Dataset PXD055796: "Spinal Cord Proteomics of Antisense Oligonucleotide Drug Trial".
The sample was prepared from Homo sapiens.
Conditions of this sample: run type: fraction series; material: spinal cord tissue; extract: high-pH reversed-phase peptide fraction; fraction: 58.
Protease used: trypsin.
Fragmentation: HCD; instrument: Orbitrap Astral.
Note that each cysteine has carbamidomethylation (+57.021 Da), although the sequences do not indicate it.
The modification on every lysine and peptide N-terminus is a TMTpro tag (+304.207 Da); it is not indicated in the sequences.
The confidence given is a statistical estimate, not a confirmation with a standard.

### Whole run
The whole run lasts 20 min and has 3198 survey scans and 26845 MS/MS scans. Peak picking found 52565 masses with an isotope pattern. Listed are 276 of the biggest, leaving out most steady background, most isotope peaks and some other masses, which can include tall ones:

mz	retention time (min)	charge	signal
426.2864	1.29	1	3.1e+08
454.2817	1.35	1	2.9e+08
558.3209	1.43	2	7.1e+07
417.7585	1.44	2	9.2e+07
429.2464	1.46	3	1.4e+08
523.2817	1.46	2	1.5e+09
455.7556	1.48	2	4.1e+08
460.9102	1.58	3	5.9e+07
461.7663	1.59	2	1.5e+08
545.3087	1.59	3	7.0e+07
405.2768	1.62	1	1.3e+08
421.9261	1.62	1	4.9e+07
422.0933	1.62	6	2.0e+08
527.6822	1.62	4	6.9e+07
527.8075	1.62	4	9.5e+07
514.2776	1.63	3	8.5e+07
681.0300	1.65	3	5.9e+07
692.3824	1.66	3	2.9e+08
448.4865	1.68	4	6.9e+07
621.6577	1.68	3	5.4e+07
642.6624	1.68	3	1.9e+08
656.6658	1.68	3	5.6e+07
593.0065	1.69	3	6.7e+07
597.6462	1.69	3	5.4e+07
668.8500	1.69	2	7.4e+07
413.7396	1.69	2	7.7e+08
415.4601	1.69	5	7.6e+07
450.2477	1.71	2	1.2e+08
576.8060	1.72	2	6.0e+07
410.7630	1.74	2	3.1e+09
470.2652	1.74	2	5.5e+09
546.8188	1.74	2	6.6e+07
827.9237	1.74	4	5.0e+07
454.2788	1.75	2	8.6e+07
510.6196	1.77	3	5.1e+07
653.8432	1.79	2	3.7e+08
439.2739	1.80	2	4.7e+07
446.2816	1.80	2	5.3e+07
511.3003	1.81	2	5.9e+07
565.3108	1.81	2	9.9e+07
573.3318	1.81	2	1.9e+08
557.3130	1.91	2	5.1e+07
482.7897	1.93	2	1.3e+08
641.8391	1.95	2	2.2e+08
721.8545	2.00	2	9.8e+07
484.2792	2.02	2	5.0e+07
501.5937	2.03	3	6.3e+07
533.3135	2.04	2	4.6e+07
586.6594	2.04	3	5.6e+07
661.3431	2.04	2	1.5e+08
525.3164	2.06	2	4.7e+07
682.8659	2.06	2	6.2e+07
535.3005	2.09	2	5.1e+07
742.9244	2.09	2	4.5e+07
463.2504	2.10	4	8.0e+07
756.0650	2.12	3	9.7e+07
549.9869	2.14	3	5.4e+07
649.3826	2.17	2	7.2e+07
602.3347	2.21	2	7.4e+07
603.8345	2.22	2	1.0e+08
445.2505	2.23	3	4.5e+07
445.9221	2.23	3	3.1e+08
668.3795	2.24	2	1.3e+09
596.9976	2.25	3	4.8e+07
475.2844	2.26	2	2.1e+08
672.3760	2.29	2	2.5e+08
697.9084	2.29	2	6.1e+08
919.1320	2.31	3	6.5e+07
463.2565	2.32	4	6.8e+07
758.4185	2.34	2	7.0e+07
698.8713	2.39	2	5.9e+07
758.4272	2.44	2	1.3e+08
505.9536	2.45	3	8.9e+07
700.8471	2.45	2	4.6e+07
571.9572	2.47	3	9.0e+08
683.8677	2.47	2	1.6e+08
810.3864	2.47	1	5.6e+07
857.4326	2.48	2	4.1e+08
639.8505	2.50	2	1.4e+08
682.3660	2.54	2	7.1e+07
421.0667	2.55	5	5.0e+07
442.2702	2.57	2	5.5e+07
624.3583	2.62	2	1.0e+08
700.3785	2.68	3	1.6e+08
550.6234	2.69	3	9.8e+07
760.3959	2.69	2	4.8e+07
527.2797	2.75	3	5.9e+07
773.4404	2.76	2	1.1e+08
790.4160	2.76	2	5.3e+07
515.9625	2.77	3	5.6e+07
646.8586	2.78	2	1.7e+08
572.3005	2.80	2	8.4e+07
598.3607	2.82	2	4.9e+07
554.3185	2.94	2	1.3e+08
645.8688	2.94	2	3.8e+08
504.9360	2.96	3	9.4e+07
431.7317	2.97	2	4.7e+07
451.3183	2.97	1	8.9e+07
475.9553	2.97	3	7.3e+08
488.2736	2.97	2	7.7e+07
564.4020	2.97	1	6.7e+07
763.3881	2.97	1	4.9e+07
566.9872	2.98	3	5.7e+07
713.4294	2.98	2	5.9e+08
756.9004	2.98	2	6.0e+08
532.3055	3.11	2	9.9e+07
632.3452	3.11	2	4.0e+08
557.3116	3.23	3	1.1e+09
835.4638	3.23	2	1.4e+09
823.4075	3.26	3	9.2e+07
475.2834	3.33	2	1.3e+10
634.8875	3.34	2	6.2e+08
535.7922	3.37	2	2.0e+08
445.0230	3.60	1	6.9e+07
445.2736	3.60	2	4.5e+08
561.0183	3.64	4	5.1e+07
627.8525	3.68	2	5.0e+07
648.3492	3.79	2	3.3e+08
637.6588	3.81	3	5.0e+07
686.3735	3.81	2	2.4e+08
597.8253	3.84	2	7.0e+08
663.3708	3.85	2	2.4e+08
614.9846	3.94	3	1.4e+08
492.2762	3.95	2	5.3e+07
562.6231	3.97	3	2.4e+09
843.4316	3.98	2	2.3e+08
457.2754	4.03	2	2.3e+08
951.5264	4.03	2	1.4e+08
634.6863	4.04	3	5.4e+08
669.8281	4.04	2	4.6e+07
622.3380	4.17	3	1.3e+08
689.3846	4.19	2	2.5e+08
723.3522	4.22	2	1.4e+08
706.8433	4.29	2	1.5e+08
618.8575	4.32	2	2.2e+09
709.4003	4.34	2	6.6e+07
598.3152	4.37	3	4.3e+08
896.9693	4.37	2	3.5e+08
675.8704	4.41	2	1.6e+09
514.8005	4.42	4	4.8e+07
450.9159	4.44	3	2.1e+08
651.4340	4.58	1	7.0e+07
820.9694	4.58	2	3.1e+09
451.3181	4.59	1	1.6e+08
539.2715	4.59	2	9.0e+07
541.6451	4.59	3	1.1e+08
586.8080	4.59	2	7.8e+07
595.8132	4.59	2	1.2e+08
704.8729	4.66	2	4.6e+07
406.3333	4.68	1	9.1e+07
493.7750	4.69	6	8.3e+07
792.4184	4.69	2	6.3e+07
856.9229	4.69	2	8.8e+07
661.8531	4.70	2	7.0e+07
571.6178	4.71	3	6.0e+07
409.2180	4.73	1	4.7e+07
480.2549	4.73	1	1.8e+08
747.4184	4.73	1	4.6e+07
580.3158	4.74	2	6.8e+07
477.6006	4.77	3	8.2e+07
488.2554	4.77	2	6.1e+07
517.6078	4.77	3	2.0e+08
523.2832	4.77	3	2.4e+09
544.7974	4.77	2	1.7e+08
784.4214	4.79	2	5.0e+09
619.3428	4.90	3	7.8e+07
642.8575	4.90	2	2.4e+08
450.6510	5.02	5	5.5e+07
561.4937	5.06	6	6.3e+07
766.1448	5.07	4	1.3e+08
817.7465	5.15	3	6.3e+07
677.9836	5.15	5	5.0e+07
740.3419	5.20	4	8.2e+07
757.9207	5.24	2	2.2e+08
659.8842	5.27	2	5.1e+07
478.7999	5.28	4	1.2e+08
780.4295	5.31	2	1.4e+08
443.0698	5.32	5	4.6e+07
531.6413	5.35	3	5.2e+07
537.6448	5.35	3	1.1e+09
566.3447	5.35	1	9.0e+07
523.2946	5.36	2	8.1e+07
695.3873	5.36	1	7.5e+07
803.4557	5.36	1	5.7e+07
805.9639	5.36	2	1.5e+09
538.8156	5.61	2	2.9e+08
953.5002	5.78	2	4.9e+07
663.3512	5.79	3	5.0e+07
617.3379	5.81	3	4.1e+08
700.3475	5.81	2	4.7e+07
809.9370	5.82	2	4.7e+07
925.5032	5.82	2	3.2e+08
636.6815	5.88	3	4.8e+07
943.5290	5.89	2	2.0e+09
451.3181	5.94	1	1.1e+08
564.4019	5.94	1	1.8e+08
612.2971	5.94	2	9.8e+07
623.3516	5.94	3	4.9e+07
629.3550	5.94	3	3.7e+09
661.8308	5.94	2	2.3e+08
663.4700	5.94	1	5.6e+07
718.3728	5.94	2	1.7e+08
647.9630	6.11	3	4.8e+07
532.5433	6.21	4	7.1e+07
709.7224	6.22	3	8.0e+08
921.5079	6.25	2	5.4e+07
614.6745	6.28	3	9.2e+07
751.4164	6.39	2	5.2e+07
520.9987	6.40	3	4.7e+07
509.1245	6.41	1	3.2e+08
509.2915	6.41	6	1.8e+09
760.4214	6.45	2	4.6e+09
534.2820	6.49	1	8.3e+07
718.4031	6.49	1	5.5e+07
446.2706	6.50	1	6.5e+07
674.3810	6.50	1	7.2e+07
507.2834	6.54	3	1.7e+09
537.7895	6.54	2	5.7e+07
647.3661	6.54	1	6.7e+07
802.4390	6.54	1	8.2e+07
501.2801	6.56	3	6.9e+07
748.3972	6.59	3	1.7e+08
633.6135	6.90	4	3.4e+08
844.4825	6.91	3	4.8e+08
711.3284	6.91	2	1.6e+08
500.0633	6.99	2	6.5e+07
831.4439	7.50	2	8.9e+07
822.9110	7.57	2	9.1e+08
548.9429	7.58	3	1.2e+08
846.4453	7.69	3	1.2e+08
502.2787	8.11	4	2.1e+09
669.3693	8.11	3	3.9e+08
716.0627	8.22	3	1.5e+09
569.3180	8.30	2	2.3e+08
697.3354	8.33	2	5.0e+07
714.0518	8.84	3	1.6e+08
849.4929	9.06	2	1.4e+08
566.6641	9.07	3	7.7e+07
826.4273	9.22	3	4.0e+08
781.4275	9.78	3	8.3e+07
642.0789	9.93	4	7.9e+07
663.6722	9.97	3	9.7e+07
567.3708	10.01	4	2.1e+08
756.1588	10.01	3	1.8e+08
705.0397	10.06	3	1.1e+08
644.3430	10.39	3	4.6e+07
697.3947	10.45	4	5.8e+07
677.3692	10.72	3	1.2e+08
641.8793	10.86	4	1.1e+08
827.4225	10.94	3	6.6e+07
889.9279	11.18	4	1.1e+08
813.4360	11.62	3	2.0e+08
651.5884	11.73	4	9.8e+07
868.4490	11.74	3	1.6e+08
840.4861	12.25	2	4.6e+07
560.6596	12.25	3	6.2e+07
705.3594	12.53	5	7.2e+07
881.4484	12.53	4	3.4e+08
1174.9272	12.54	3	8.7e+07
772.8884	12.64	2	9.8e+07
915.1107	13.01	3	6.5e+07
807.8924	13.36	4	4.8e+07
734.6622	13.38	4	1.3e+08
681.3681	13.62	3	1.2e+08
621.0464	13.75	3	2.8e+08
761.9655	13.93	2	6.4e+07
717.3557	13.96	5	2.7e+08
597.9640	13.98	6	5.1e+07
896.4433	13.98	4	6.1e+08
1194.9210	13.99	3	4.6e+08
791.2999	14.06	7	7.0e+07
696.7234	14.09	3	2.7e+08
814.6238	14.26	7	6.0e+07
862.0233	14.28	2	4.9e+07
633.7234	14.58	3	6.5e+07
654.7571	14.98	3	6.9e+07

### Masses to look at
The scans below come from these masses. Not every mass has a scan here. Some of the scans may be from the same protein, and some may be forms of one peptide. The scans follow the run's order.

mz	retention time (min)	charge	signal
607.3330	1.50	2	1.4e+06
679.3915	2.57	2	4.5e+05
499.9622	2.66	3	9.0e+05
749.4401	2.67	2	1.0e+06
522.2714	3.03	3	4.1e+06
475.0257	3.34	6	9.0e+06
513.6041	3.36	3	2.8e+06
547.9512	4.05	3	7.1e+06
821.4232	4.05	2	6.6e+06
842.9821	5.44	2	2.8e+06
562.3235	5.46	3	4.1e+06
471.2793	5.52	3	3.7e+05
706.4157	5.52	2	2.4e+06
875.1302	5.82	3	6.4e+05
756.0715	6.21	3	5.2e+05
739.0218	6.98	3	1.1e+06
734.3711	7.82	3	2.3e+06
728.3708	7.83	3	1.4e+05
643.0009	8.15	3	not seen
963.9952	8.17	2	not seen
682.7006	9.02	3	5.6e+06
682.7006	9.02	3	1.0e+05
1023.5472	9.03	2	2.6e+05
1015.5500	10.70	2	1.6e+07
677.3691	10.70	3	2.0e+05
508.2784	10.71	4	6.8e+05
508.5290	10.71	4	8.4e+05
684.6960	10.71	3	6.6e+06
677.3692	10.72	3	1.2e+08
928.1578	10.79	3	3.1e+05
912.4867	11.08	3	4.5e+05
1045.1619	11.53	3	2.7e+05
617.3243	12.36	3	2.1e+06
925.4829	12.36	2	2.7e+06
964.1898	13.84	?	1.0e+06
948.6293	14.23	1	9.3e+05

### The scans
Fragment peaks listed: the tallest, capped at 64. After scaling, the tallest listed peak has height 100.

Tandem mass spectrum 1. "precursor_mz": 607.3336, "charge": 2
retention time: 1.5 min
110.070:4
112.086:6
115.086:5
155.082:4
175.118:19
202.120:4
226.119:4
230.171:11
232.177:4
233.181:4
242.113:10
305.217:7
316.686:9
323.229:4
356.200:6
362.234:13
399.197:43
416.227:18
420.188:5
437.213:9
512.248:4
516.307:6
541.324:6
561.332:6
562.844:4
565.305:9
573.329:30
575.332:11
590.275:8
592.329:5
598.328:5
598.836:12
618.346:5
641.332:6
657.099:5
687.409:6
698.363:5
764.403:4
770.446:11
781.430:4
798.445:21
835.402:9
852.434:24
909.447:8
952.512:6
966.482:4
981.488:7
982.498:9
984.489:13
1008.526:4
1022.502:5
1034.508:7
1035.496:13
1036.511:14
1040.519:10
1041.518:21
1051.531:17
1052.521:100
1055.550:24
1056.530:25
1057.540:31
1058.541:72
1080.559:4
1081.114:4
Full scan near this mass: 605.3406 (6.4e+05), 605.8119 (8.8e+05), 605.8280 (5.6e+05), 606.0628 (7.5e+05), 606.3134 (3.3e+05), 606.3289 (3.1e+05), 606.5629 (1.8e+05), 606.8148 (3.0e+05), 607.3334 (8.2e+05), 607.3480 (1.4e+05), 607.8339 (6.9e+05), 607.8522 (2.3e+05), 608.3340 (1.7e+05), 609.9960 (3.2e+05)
Call: GPGGPQPGSR [high, 99%]
Peak identities: R-NH3 immonium at 112.086, y1 at 175.118, int. PGS at 242.113, b1 at 362.234, y4-NH3 at 399.197, y4 at 416.227, int. PGGPQ at 437.213, b3 at 516.307, b4 at 573.329, p-H2O(2+) at 598.328, y6 at 641.332, y7 at 698.363, a6 at 770.446, b6 at 798.445, y9-NH3 at 835.402, y9 at 852.434, b8 at 952.512

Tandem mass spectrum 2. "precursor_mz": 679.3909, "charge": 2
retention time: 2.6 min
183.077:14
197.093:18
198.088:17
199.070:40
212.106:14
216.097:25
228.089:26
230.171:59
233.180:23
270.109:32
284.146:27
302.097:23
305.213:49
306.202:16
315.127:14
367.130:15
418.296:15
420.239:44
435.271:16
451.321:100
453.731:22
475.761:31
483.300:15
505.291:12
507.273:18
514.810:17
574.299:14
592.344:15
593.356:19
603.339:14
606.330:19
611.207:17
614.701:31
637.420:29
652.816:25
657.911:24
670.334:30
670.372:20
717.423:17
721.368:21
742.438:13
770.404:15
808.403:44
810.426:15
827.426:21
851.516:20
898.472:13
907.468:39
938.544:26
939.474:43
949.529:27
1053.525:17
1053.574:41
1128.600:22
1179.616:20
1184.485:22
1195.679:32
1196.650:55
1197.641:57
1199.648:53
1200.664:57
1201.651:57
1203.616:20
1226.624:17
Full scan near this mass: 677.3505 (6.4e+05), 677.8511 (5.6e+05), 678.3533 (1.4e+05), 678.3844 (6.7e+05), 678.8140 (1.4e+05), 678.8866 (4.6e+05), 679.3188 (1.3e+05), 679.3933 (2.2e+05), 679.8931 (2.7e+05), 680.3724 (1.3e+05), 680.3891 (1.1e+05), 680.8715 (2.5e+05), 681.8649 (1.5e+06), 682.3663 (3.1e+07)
Call: N(deam)SVDSVK [high, 98%]
Peak identities: whole tag at 305.213, b1 at 420.239, y1 at 451.321, b2 at 507.273, y3 at 637.420, b4 at 721.368, b5 at 808.403, y5 at 851.516, b6 at 907.468, y6 at 938.544

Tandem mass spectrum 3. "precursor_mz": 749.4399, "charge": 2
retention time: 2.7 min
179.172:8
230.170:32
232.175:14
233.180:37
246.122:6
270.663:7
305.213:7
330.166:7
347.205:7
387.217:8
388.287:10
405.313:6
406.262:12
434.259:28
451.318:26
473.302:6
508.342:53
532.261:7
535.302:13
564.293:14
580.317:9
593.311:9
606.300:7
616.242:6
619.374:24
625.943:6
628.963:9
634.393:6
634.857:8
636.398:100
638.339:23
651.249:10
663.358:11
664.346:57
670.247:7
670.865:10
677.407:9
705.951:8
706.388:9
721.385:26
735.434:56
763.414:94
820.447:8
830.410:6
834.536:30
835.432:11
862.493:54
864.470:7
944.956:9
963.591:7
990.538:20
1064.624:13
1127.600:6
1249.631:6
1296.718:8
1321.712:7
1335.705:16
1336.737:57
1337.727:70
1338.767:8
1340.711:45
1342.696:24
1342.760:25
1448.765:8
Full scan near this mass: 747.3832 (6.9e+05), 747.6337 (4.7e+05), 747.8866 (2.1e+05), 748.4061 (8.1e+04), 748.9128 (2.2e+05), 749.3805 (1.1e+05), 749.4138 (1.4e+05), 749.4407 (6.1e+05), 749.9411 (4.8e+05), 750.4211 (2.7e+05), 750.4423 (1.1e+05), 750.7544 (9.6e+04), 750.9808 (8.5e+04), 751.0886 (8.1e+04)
Call: ETEVVQGK [high, 99%]
Peak identities: whole tag at 305.213, int. TEV at 330.166, a1 at 406.262, b1 at 434.259, y1 at 451.318, y2 at 508.342, b2 at 535.302, y3-NH3 at 619.374, y3 at 636.398, b3 at 664.346, b4 at 763.414, y5 at 834.536, b5 at 862.493, y6 at 963.591, b6 at 990.538, y7 at 1064.624

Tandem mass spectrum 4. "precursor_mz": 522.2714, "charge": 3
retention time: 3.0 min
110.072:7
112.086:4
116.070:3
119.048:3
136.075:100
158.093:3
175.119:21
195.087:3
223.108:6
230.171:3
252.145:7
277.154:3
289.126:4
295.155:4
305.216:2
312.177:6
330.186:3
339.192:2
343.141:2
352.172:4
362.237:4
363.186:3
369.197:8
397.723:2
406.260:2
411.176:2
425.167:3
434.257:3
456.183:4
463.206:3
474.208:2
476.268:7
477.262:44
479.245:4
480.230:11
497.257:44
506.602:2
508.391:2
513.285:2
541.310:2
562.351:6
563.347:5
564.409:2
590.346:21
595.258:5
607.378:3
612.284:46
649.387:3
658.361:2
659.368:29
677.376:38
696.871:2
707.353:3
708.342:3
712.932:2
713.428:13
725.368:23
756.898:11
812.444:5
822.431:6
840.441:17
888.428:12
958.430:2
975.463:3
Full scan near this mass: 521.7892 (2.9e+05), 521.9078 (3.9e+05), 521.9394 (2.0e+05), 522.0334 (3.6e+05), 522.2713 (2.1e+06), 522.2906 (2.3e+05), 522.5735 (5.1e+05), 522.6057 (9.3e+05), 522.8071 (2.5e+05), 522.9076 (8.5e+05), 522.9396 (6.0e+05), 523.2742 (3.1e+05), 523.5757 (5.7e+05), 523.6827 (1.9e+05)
Call: GDLSYLDQGHR [high, 99%]
Peak identities: H immonium at 110.072, R-NH3 immonium at 112.086, Y immonium at 136.075, y1-NH3 at 158.093, y1 at 175.119, int. GH at 195.087, int. YL at 277.154, whole tag at 305.216, y2 at 312.177, y3-NH3 at 352.172, b1 at 362.237, y6(2+) at 363.186, y3 at 369.197, b2 at 477.262, y4-H2O at 479.245, y4-NH3 at 480.230, y4 at 497.257, a3 at 562.351, b3 at 590.346, y5-NH3 at 595.258, y5 at 612.284, a4 at 649.387, b4-H2O at 659.368, b4 at 677.376, y6-H2O at 707.353, y6-NH3 at 708.342, y6 at 725.368, a5 at 812.444, b5-H2O at 822.431, b5 at 840.441, y7 at 888.428, y8-NH3 at 958.430, y8 at 975.463

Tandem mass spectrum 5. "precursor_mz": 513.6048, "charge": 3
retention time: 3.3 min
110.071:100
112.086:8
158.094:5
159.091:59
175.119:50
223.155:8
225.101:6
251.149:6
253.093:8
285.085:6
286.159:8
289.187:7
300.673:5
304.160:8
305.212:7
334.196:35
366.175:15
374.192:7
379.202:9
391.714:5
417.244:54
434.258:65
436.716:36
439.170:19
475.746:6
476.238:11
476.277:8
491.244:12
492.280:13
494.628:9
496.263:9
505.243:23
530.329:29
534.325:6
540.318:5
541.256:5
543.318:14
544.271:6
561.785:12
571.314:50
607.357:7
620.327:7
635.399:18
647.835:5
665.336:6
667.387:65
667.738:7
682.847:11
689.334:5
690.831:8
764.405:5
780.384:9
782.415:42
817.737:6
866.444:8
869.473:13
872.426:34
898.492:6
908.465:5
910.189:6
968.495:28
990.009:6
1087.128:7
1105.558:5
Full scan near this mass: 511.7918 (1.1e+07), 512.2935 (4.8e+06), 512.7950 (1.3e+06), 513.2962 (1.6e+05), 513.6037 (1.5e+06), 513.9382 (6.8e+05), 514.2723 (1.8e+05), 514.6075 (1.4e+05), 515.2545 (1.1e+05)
Call: EHWDHLLER [high, 99%]
Peak identities: H immonium at 110.071, R-NH3 immonium at 112.086, y1-NH3 at 158.094, W immonium at 159.091, y1 at 175.119, int. HL-CO at 223.155, int. HL at 251.149, int. DH at 253.093, b2(2+) at 286.159, y2 at 304.160, whole tag at 305.212, y5(2+) at 334.196, int. DHL at 366.175, b3(2+) at 379.202, y6(2+) at 391.714, y3 at 417.244, b1 at 434.258, b4(2+) at 436.716, int. HWD at 439.170, y7-H2O(2+) at 475.746, y7-NH3(2+) at 476.238, b5(2+) at 505.243, y4 at 530.329, a2 at 543.318, y8-H2O(2+) at 544.271, b6(2+) at 561.785, b2 at 571.314, y5 at 667.387, b8(2+) at 682.847, y6-H2O at 764.405, y6 at 782.415, b4 at 872.426, y7 at 968.495, y8 at 1105.558

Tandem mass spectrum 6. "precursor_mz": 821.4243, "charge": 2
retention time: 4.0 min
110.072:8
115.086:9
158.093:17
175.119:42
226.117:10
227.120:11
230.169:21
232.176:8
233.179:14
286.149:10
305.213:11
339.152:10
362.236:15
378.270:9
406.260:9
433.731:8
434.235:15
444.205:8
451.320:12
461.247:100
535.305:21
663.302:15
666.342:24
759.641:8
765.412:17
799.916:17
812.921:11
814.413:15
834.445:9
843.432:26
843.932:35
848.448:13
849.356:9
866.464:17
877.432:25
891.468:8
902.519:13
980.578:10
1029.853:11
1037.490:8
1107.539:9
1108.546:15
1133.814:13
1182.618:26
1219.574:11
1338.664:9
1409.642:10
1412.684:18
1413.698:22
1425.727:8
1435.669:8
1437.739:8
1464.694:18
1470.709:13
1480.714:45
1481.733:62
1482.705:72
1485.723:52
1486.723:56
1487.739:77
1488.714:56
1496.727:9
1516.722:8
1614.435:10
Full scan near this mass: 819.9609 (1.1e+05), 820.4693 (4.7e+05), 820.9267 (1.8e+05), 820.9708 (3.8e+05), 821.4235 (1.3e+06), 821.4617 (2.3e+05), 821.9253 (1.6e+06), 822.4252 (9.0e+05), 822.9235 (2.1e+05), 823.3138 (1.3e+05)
Call: TEMVTISDASQR [high, 99%]
Peak identities: y1-NH3 at 158.093, y1 at 175.119, y2-NH3 at 286.149, whole tag at 305.213, a1 at 378.270, b1 at 406.260, y4 at 461.247, b2 at 535.305, y6 at 663.302, b3 at 666.342, b4 at 765.412, p-NH3(2+) at 812.921, b5-H2O at 848.448, b5 at 866.464, y8 at 877.432, y10 at 1107.539, y11-NH3 at 1219.574

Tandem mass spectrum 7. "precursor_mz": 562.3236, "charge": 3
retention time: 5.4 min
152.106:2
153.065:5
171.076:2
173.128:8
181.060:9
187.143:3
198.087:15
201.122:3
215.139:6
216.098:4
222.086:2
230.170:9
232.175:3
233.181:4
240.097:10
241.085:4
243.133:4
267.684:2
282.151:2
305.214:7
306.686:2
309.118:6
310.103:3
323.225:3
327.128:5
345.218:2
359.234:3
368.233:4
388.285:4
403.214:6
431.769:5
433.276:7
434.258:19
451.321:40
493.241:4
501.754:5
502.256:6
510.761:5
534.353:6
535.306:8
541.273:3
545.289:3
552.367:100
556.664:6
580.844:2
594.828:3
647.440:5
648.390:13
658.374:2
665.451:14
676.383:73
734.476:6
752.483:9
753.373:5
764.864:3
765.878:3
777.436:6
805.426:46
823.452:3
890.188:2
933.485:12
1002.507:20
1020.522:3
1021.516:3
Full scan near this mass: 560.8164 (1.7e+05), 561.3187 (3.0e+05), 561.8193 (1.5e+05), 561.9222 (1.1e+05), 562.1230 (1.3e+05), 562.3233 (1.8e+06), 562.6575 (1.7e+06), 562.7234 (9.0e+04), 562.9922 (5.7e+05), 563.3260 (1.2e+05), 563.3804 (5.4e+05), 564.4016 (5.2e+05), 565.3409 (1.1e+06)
Call: EEIEQSLTK [high, 99%]
Peak identities: int. SL-CO at 173.128, int. LT-CO at 187.143, int. QS-H2O at 198.087, int. SL at 201.122, int. LT at 215.139, int. QS at 216.098, int. EI at 243.133, y2-H2O(2+) at 267.684, whole tag at 305.214, y4-NH3(2+) at 368.233, y5-H2O(2+) at 431.769, b1 at 434.258, y1 at 451.321, y2-H2O at 534.353, a2 at 535.306, b2-H2O at 545.289, y2 at 552.367, y3-H2O at 647.440, a3 at 648.390, b3-H2O at 658.374, y3 at 665.451, b3 at 676.383, y4-H2O at 734.476, y4 at 752.483, a4 at 777.436, b4 at 805.426, b5 at 933.485, b6-H2O at 1002.507, b6 at 1020.522

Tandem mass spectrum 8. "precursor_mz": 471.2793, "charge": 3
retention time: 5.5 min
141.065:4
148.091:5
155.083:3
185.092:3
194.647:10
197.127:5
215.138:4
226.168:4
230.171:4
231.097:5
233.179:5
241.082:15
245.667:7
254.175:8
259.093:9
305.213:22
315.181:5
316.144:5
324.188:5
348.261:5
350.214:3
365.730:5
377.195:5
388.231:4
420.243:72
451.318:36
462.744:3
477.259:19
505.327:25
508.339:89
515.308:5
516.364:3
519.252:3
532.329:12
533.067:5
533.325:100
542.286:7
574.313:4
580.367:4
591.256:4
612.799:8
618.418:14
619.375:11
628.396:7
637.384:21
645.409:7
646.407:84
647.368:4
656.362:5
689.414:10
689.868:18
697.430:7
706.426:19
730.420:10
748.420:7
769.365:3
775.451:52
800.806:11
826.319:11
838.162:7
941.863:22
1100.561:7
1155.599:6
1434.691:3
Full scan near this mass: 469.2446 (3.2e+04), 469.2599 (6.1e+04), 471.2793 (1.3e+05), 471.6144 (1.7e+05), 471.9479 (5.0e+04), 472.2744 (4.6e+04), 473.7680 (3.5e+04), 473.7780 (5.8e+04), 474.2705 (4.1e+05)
Call: DLLEEGK [fairly high, 95%]
Peak identities: y1(2+) at 226.168, int. EE-CO at 231.097, int. EE-H2O at 241.082, int. EE at 259.093, whole tag at 305.213, b1 at 420.243, y1 at 451.318, a2 at 505.327, y2 at 508.339, b2-H2O at 515.308, b2 at 533.325, a3 at 618.418, y3-H2O at 619.375, b3-H2O at 628.396, y3 at 637.384, b3 at 646.407, y4-H2O at 748.420, b4 at 775.451

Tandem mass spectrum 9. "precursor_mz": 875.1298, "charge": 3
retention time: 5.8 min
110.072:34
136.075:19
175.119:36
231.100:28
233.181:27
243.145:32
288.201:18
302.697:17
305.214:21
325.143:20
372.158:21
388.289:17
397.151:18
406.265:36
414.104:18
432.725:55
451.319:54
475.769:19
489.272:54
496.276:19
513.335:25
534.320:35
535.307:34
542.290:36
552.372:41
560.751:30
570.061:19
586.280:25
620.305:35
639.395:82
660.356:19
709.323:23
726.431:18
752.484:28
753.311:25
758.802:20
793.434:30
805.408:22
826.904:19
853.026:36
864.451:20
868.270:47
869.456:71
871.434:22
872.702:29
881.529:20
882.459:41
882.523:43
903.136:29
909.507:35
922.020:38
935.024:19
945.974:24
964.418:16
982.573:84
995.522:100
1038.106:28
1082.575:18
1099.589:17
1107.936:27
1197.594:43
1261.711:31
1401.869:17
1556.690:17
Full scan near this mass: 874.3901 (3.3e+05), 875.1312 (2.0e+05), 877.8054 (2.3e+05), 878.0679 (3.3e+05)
Call: TEM(ox)VTISDASQ(deam)RTEISTK as its M+1 isotope [fairly high, 90%]
Peak identities: whole tag at 305.214, b1 at 406.265, y1 at 451.319, b2 at 535.307, y2 at 552.372, y3 at 639.395, y4 at 752.484, y12-H2O(2+) at 805.408, b5-H2O at 864.451, b13(2+) at 871.434, y5 at 881.529, b5 at 882.459, y6 at 982.573, b6 at 995.522, b7 at 1082.575, b8 at 1197.594

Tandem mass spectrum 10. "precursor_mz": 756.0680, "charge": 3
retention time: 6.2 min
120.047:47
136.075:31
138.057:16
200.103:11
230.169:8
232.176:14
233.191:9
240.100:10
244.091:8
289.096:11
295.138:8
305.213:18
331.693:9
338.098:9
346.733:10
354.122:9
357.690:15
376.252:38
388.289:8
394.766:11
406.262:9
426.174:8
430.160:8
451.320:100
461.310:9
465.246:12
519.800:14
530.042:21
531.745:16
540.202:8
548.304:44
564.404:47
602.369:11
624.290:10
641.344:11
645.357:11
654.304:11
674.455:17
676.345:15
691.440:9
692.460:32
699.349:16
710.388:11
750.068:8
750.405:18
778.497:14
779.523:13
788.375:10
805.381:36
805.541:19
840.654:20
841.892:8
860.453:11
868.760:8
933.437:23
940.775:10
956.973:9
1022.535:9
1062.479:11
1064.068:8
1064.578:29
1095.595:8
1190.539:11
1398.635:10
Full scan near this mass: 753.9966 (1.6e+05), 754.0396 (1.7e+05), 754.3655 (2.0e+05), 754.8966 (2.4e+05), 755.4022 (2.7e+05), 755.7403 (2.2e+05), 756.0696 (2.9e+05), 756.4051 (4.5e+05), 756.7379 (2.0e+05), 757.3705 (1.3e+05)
Call: ENPCQEQGDVIQIK [high, 99%]
Peak identities: whole tag at 305.213, y3(2+) at 346.733, y4-NH3(2+) at 394.766, a1 at 406.262, y1 at 451.320, b2 at 548.304, y2 at 564.404, b3 at 645.357, y3 at 692.460, p-H2O(3+) at 750.068, p-NH3(3+) at 750.405, b4 at 805.381, y4 at 805.541, b5 at 933.437, b6 at 1062.479, b7 at 1190.539

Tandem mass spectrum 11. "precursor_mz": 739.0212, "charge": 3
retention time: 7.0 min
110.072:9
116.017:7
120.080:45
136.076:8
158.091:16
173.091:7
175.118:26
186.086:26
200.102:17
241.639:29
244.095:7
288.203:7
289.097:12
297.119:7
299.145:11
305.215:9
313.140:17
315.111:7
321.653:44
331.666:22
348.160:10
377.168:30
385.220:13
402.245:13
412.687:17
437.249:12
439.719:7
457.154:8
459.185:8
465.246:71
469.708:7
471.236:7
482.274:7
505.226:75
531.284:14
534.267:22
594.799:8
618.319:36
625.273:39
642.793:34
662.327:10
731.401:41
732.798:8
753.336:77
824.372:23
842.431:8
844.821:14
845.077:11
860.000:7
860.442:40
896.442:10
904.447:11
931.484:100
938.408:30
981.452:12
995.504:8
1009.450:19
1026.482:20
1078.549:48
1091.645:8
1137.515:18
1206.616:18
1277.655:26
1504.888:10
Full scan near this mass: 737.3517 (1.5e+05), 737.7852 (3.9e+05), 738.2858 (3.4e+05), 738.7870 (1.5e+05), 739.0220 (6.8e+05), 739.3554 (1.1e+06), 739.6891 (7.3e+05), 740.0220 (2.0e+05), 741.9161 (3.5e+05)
Call: CCQANAQFAEISENLR [high, 99%]
Peak identities: F immonium at 120.080, y1-NH3 at 158.091, y1 at 175.118, int. AN at 186.086, int. QA at 200.102, int. EN at 244.095, y2 at 288.203, int. CQ at 289.097, whole tag at 305.215, y3-NH3 at 385.220, y3 at 402.245, a1 at 437.249, b1 at 465.246, y4 at 531.284, y10-H2O(2+) at 594.799, y5 at 618.319, b2 at 625.273, y6 at 731.401, b3 at 753.336, b4 at 824.372, y7-H2O at 842.431, y7 at 860.442, y8 at 931.484, b5 at 938.408, a6 at 981.452, b6 at 1009.450, y9 at 1078.549, b7 at 1137.515, y10 at 1206.616, y11 at 1277.655

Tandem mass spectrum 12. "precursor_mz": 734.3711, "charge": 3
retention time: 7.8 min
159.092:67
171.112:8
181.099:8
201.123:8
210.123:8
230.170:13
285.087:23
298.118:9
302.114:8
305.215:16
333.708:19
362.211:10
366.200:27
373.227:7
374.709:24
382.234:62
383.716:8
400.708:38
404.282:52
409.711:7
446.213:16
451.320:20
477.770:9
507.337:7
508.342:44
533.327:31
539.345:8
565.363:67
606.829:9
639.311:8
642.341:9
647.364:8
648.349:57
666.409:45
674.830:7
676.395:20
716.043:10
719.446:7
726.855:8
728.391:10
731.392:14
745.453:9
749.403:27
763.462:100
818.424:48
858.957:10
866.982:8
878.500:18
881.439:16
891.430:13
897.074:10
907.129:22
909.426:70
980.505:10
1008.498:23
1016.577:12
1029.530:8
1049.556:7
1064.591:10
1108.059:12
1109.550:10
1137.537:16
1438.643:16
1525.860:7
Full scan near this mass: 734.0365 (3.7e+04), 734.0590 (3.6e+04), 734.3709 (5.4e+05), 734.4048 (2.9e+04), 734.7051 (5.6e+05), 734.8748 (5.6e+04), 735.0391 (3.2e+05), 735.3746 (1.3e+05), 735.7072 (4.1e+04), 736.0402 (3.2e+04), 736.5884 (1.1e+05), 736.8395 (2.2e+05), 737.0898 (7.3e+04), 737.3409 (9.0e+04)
Call: VEDTCVEWDPTGGK [high, 99%]
Peak identities: W immonium at 159.092, int. WD at 302.114, whole tag at 305.215, y4(2+) at 333.708, y5-H2O(2+) at 373.227, y5(2+) at 382.234, b1 at 404.282, y1 at 451.320, y2 at 508.342, b2 at 533.327, y3 at 565.363, b3 at 648.349, y4 at 666.409, y10(2+) at 726.855, b4-H2O at 731.392, y5-H2O at 745.453, b4 at 749.403, y5 at 763.462, y6 at 878.500, a5 at 881.439, b5-H2O at 891.430, b5 at 909.426, a6 at 980.505, b6 at 1008.498, a7 at 1109.550, b7 at 1137.537, b9 at 1438.643

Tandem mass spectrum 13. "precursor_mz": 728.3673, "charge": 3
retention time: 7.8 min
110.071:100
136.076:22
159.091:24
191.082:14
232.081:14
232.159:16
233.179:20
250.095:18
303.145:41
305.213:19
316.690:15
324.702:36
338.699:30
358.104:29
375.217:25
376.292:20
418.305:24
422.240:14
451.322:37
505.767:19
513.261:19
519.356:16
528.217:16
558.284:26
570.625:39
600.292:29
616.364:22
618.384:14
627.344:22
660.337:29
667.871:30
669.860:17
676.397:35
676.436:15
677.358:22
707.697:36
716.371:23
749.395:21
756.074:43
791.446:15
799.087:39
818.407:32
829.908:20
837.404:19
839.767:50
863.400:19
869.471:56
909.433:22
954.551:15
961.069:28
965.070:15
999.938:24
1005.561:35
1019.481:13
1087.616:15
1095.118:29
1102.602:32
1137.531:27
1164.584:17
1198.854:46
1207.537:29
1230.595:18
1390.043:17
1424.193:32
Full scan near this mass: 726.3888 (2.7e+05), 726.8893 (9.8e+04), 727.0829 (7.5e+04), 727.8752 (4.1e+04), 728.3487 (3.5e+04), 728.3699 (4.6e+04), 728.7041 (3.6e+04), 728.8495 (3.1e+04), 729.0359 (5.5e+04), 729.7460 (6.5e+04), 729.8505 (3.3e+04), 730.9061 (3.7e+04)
Call: unknown

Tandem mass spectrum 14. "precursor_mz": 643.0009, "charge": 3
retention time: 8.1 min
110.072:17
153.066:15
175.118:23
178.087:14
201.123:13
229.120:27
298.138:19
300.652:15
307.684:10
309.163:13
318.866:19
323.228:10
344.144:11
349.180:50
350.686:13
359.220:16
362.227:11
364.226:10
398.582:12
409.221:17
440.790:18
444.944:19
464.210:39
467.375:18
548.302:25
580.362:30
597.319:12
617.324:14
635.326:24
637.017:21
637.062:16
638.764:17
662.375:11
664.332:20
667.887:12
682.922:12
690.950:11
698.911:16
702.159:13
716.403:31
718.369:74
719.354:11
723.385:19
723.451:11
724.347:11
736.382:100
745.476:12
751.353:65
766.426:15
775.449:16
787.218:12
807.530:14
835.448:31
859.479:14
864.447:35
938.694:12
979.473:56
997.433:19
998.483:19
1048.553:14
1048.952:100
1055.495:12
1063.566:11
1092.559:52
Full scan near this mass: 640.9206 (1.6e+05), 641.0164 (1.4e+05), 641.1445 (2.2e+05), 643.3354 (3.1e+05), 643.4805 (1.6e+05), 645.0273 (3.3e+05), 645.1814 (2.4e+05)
Call: NESTVLDLSSIDSSR [high, 99%]
Peak identities: y1 at 175.118, int. TV at 201.123, int. LD at 229.120, y3 at 349.180, y4 at 464.210, b2 at 548.302, b3-H2O at 617.324, b3 at 635.326, y6 at 664.332, b4-H2O at 718.369, b4-NH3 at 719.354, b4 at 736.382, y7 at 751.353, b5 at 835.448, y8 at 864.447, y9 at 979.473, b7 at 1063.566, y10 at 1092.559

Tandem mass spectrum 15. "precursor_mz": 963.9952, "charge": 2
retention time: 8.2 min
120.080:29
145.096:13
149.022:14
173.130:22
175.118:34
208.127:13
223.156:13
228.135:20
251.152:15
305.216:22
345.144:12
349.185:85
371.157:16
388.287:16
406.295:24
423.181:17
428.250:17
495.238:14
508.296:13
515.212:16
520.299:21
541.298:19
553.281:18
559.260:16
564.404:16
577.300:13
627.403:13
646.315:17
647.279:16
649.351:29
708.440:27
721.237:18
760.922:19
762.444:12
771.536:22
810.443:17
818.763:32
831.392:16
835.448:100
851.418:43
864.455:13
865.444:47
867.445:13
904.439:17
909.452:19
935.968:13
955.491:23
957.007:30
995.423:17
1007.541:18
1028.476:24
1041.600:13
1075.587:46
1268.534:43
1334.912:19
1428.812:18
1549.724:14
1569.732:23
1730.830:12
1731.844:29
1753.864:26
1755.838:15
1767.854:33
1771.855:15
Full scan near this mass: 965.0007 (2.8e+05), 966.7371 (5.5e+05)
The same neutral mass as scan 14, at another charge and at about the same time. Recurring here: scan 14's b5, y1, y3 and y8.
Call: NESTVLDLSSIDSSR [fairly high, 90%]
Peak identities: y1 at 175.118, whole tag at 305.216, y3 at 349.185, a2 at 520.299, y5 at 577.300, y6-H2O at 646.315, b5 at 835.448, y8 at 864.455, p-NH3(2+) at 955.491

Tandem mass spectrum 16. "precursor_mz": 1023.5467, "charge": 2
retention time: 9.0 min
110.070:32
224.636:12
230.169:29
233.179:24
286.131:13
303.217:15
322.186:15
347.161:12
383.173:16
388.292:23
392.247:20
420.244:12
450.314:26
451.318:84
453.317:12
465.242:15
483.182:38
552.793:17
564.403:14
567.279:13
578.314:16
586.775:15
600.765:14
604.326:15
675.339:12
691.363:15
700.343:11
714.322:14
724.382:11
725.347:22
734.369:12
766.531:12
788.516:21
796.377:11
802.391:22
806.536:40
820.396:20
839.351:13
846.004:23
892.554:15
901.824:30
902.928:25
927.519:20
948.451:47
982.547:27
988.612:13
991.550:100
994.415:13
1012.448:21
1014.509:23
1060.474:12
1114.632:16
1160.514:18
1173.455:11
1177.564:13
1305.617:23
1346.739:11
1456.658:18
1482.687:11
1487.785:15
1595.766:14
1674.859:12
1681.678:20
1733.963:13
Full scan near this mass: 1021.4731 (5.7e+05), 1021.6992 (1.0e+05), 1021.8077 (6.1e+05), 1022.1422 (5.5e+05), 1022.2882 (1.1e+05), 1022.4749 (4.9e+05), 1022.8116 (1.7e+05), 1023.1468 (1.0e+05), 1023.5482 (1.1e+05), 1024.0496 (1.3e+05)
Call: DM(ox)TSEQLDEILK [high, 99%]
Peak identities: a1 at 392.247, b1 at 420.244, y1 at 451.318, y2 at 564.403, b2 at 567.279, b3-CH4SO at 604.326, y4-H2O at 788.516, y4 at 806.536, b5-CH4SO at 820.396, b6-CH4SO at 948.451, p-CH4SO(2+) at 991.550, b6 at 1012.448, b10 at 1482.687, b11 at 1595.766

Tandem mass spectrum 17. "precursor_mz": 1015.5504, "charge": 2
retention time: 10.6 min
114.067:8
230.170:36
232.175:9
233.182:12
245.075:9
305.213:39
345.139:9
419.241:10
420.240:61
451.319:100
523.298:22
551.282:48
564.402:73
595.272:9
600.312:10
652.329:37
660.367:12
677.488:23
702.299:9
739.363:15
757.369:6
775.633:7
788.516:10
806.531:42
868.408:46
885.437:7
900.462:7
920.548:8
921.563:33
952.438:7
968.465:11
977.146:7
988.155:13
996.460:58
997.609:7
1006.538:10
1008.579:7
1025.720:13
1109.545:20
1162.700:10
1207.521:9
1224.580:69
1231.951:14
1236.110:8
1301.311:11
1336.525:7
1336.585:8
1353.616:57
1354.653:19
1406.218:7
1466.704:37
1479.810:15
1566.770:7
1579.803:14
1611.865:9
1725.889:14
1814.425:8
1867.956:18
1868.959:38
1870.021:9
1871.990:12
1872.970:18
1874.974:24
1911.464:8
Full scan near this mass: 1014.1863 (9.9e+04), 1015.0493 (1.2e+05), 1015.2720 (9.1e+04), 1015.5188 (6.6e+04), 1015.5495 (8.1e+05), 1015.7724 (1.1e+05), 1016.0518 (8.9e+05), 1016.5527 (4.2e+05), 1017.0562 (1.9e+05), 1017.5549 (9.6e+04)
Relative to scan 16, this peptide measures about 15.99 Da lighter. Shared peaks include scan 16's b1, y1, y2 and y4. Moved by the same mass: that scan's b2 to 551.282, b6 to 996.460, b10 to 1466.704, b11 to 1579.803.
Call: DMTSEQLDEILK [high, 99%]
Peak identities: int. DE at 245.075, whole tag at 305.213, int. SEQ at 345.139, b1 at 420.240, y1 at 451.319, b2 at 551.282, y2 at 564.402, b3 at 652.329, y3 at 677.488, b4 at 739.363, y4-H2O at 788.516, y4 at 806.531, b5 at 868.408, y5 at 921.563, a6 at 968.465, b6 at 996.460, p-H2O(2+) at 1006.538, b7 at 1109.545, y7 at 1162.700, b8 at 1224.580, b9-NH3 at 1336.585, b9 at 1353.616, b10 at 1466.704, y10 at 1479.810, b11 at 1579.803

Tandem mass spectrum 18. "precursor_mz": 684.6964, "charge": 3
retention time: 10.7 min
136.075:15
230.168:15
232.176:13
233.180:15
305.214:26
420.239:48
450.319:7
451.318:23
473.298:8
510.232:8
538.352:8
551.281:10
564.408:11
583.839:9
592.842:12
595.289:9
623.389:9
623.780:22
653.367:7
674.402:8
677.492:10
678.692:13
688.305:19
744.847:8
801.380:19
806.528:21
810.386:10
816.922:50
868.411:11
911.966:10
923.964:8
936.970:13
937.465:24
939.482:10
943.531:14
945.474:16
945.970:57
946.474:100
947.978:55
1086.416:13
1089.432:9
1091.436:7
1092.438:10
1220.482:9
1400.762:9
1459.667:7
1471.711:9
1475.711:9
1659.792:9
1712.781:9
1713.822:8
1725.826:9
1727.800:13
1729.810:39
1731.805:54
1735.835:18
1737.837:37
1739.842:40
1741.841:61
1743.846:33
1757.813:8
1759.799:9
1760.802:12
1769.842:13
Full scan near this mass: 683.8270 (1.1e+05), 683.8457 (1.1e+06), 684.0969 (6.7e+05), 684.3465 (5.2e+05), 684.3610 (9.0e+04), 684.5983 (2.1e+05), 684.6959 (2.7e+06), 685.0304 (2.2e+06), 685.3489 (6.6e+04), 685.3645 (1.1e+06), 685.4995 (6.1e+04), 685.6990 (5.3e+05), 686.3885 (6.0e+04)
Compared with scan 17, this peptide measures about 21.98 Da heavier. Shared peaks include that scan's b1, b2, b5, y1, y2, y3 and y4. Shifted by that mass: that scan's y5 to 943.531.
Call: DMTSEQLDEILK + a sodium ion in place of a proton (+21.982 Da) (site open) [fairly high, 90%]
Peak identities: whole tag at 305.214, b1 at 420.239, y1 at 451.318, b2 at 551.281, y2 at 564.408, y7-H2O(2+) at 583.839, y7(2+) at 592.842, y3 at 677.492, p-H2O(3+) at 678.692, y4 at 806.528, y11(2+) at 816.922, b5 at 868.411, y5 at 943.531, y9 at 1400.762

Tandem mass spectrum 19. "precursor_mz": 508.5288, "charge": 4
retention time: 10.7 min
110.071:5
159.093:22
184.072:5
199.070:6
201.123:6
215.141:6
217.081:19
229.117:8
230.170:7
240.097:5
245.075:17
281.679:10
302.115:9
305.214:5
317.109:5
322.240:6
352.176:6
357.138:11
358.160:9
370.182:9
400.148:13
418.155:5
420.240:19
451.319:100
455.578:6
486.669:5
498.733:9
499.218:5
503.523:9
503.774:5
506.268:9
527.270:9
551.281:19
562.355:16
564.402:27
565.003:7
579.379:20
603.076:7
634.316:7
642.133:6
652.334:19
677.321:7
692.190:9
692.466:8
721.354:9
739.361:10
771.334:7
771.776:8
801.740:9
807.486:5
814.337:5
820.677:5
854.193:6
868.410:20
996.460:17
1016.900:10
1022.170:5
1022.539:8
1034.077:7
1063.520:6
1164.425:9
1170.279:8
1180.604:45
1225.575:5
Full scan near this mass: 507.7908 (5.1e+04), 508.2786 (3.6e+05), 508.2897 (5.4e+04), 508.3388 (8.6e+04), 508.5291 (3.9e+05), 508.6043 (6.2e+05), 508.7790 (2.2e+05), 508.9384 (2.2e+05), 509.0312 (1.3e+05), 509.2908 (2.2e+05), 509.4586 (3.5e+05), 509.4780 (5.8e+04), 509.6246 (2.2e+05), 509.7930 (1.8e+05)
Call: DMTSEQLDEILK as its M+1 isotope [high, 99%]
Peak identities: whole tag at 305.214, int. LDE at 358.160, b1 at 420.240, y1 at 451.319, p-H2O(4+) at 503.774, b2 at 551.281, y2 at 564.402, b3-H2O at 634.316, b3 at 652.334, b4-H2O at 721.354, b4 at 739.361, b5 at 868.410, b6 at 996.460

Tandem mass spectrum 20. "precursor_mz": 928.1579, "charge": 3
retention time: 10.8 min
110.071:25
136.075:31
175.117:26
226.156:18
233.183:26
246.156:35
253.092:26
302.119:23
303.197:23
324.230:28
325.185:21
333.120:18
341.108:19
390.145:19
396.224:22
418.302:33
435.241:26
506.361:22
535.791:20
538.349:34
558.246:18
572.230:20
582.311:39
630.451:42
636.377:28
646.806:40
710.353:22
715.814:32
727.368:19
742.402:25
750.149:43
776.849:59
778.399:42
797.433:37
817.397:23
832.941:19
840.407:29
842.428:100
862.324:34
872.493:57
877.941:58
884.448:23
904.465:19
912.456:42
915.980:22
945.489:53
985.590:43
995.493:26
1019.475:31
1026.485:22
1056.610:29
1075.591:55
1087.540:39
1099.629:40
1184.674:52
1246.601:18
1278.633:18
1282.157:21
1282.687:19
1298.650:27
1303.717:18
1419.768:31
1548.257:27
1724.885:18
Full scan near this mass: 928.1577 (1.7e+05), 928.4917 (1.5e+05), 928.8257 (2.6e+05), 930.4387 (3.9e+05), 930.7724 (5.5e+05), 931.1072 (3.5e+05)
Call: IVITGDGDIDHDQALAQ(deam)AIREAR [very low, 25%] / IVITGDGDIDHDQALAQAIR(cit)EAR [very low, 5%] / something unlisted [medium, 70%]
Peak identities for the leading candidate: H immonium at 110.071, y1 at 175.117, y2 at 246.156, b1 at 418.302, b3 at 630.451, b12(2+) at 778.399, b13(2+) at 842.428, b14(2+) at 877.941, y19(2+) at 1026.485, b8 at 1075.591, y10 at 1099.629, b10 at 1303.717

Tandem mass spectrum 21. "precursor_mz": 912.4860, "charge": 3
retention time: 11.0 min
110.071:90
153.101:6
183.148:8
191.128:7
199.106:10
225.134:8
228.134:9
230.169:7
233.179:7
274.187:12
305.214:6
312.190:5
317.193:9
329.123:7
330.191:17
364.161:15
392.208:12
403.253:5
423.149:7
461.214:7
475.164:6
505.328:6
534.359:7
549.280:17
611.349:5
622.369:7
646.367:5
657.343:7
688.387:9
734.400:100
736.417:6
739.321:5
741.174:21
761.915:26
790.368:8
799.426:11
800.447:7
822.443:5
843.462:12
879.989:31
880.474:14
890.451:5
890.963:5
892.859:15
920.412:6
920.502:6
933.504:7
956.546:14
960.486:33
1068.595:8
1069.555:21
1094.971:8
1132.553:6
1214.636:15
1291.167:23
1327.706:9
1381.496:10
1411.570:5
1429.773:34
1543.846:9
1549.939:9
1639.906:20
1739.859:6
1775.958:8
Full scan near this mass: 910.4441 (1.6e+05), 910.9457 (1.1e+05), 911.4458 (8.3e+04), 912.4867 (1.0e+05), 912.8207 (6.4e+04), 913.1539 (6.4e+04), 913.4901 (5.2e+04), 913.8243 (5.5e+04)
Call: SINDPEHPLTLEELNVVEQVR [fairly high, 90%]
Peak identities: H immonium at 110.071, int. IN at 228.134, y2 at 274.187, whole tag at 305.214, int. PLT at 312.190, int. PEH at 364.161, int. PEHP at 461.214, b2 at 505.328, b7(2+) at 549.280, b4 at 734.400, y7 at 843.462, b13(2+) at 890.451, y8 at 956.546, b6 at 960.486, y10 at 1214.636, y11 at 1327.706, y15 at 1775.958

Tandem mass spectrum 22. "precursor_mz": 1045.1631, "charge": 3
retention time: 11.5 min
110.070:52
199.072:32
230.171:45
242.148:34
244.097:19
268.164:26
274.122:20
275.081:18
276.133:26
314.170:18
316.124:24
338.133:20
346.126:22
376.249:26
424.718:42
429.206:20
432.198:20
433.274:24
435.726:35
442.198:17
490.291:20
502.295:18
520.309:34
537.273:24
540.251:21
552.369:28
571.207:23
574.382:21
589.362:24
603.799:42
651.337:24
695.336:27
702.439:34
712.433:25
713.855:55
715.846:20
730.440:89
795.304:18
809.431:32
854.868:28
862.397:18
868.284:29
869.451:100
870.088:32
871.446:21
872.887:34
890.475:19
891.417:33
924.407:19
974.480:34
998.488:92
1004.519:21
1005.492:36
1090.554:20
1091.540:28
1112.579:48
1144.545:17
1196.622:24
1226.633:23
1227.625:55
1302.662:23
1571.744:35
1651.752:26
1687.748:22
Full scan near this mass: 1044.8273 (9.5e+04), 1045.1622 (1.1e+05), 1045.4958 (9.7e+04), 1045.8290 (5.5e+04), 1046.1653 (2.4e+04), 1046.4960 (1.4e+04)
Call: AGSPLCNSNLQDSEEDIEPSYSLFR as its M+1 isotope [fairly high, 90%]
Peak identities: int. NSN at 316.124, int. SYS at 338.133, int. SEE at 346.126, b1 at 376.249, b2 at 433.274, b3-H2O at 502.295, b3 at 520.309, int. PSYSLF at 695.336, b5-H2O at 712.433, b5 at 730.440, y7 at 869.451, b6 at 890.475, y8 at 998.488, b7 at 1004.519, b8 at 1091.540, y13 at 1571.744

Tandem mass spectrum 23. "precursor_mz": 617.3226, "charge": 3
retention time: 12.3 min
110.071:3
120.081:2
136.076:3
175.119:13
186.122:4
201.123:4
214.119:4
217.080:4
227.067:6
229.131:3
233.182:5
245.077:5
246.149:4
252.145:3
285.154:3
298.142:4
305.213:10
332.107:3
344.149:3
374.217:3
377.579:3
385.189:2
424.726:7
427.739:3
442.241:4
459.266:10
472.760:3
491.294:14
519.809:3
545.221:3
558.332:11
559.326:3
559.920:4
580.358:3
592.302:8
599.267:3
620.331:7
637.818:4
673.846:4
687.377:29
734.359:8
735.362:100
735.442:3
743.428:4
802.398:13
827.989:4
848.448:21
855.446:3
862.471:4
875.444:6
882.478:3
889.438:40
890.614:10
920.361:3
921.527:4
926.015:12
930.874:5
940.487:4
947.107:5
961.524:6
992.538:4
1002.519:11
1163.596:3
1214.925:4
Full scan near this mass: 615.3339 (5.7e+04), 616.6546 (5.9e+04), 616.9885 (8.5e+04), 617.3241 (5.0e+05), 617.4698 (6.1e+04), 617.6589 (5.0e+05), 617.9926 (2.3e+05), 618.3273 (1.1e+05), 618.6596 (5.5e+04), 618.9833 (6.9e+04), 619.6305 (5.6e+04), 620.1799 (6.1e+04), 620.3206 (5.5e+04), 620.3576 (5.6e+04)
Call: WEDILSDEVNVAR [high, 99%]
Peak identities: y1 at 175.119, int. VN-CO at 186.122, int. LS at 201.123, int. VN at 214.119, int. ED-CO at 217.080, int. ED-H2O at 227.067, y2-NH3 at 229.131, int. ED at 245.077, int. NVA at 285.154, whole tag at 305.213, int. SDE at 332.107, y4-NH3 at 442.241, y4 at 459.266, b1 at 491.294, y5 at 558.332, b2 at 620.331, y6 at 687.377, b3 at 735.362, y7 at 802.398, b4 at 848.448, y8 at 889.438, b5 at 961.524, y9 at 1002.519, b7 at 1163.596

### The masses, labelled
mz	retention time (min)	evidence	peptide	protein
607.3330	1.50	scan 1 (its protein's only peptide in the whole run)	GPGGPQPGSR	BSN (rests on one peptide)
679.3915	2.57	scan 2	N(deam)SVDSVK	BTBD8
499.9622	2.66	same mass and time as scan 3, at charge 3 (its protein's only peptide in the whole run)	ETEVVQGK	TPBG (rests on one peptide)
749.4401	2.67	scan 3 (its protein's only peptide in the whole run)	ETEVVQGK	TPBG (rests on one peptide)
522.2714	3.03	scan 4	GDLSYLDQGHR	ARHGAP35
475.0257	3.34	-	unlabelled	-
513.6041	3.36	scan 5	EHWDHLLER	SPTA1
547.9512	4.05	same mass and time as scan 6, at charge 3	TEMVTISDASQR	EPB41L2
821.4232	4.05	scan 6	TEMVTISDASQR	EPB41L2
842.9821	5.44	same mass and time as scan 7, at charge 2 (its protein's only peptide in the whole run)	EEIEQSLTK	TRIM25 (rests on one peptide)
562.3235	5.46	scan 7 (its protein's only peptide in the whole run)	EEIEQSLTK	TRIM25 (rests on one peptide)
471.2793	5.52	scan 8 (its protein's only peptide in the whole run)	DLLEEGK	MX1 (rests on one peptide)
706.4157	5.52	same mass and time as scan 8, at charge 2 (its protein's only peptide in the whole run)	DLLEEGK	MX1 (rests on one peptide)
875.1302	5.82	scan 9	TEM(ox)VTISDASQ(deam)RTEISTK as its M+1 isotope	EPB41L2
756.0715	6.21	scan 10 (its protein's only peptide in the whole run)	ENPCQEQGDVIQIK	NELFA (rests on one peptide)
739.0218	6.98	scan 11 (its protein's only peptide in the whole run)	CCQANAQFAEISENLR	BCR (rests on one peptide)
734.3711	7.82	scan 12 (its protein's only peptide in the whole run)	VEDTCVEWDPTGGK	FSD1L (rests on one peptide)
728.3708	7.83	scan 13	unlabelled	-
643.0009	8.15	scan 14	NESTVLDLSSIDSSR	BTBD8
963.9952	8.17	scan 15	NESTVLDLSSIDSSR	BTBD8
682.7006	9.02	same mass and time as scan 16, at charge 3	DM(ox)TSEQLDEILK	ATP1A2
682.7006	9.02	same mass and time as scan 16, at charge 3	DM(ox)TSEQLDEILK	ATP1A2
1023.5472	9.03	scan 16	DM(ox)TSEQLDEILK	ATP1A2
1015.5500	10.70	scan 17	DMTSEQLDEILK	ATP1A2
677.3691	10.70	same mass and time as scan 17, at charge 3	DMTSEQLDEILK	ATP1A2
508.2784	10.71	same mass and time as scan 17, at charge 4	DMTSEQLDEILK	ATP1A2
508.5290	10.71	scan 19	DMTSEQLDEILK as its M+1 isotope	ATP1A2
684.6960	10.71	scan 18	DMTSEQLDEILK + a sodium ion in place of a proton (+21.982 Da) (site open)	ATP1A2
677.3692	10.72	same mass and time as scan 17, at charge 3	DMTSEQLDEILK	ATP1A2
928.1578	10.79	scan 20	IVITGDGDIDHDQALAQ(deam)AIREAR (only a guess)	EPB41L2, if the peptide is right
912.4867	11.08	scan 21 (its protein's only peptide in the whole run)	SINDPEHPLTLEELNVVEQVR	CIAO2B (rests on one peptide)
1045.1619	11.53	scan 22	AGSPLCNSNLQDSEEDIEPSYSLFR as its M+1 isotope	ARHGAP35
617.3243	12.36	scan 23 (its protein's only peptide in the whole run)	WEDILSDEVNVAR	CRTAC1 (rests on one peptide)
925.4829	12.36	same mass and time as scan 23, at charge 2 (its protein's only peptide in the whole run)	WEDILSDEVNVAR	CRTAC1 (rests on one peptide)
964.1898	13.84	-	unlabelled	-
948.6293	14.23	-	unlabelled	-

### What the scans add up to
- Scans 2, 14 and 15: 2 peptides of BTB/POZ domain-containing protein 8 (BTBD8, Q5XKL5). These scans cover residues 774-780 and 1510-1524 of its 1792 residues.
- Scans 4 and 22: 2 peptides of Rho GTPase-activating protein 35 (ARHGAP35, Q9NRY4). These scans cover residues 973-997 and 1054-1064 of its 1499 residues.
- Scans 6 and 9: 2 peptides of Band 4.1-like protein 2 (EPB41L2, O43491). These scans cover residues 875-892 of its 1005 residues. Scan 20 may belong here too.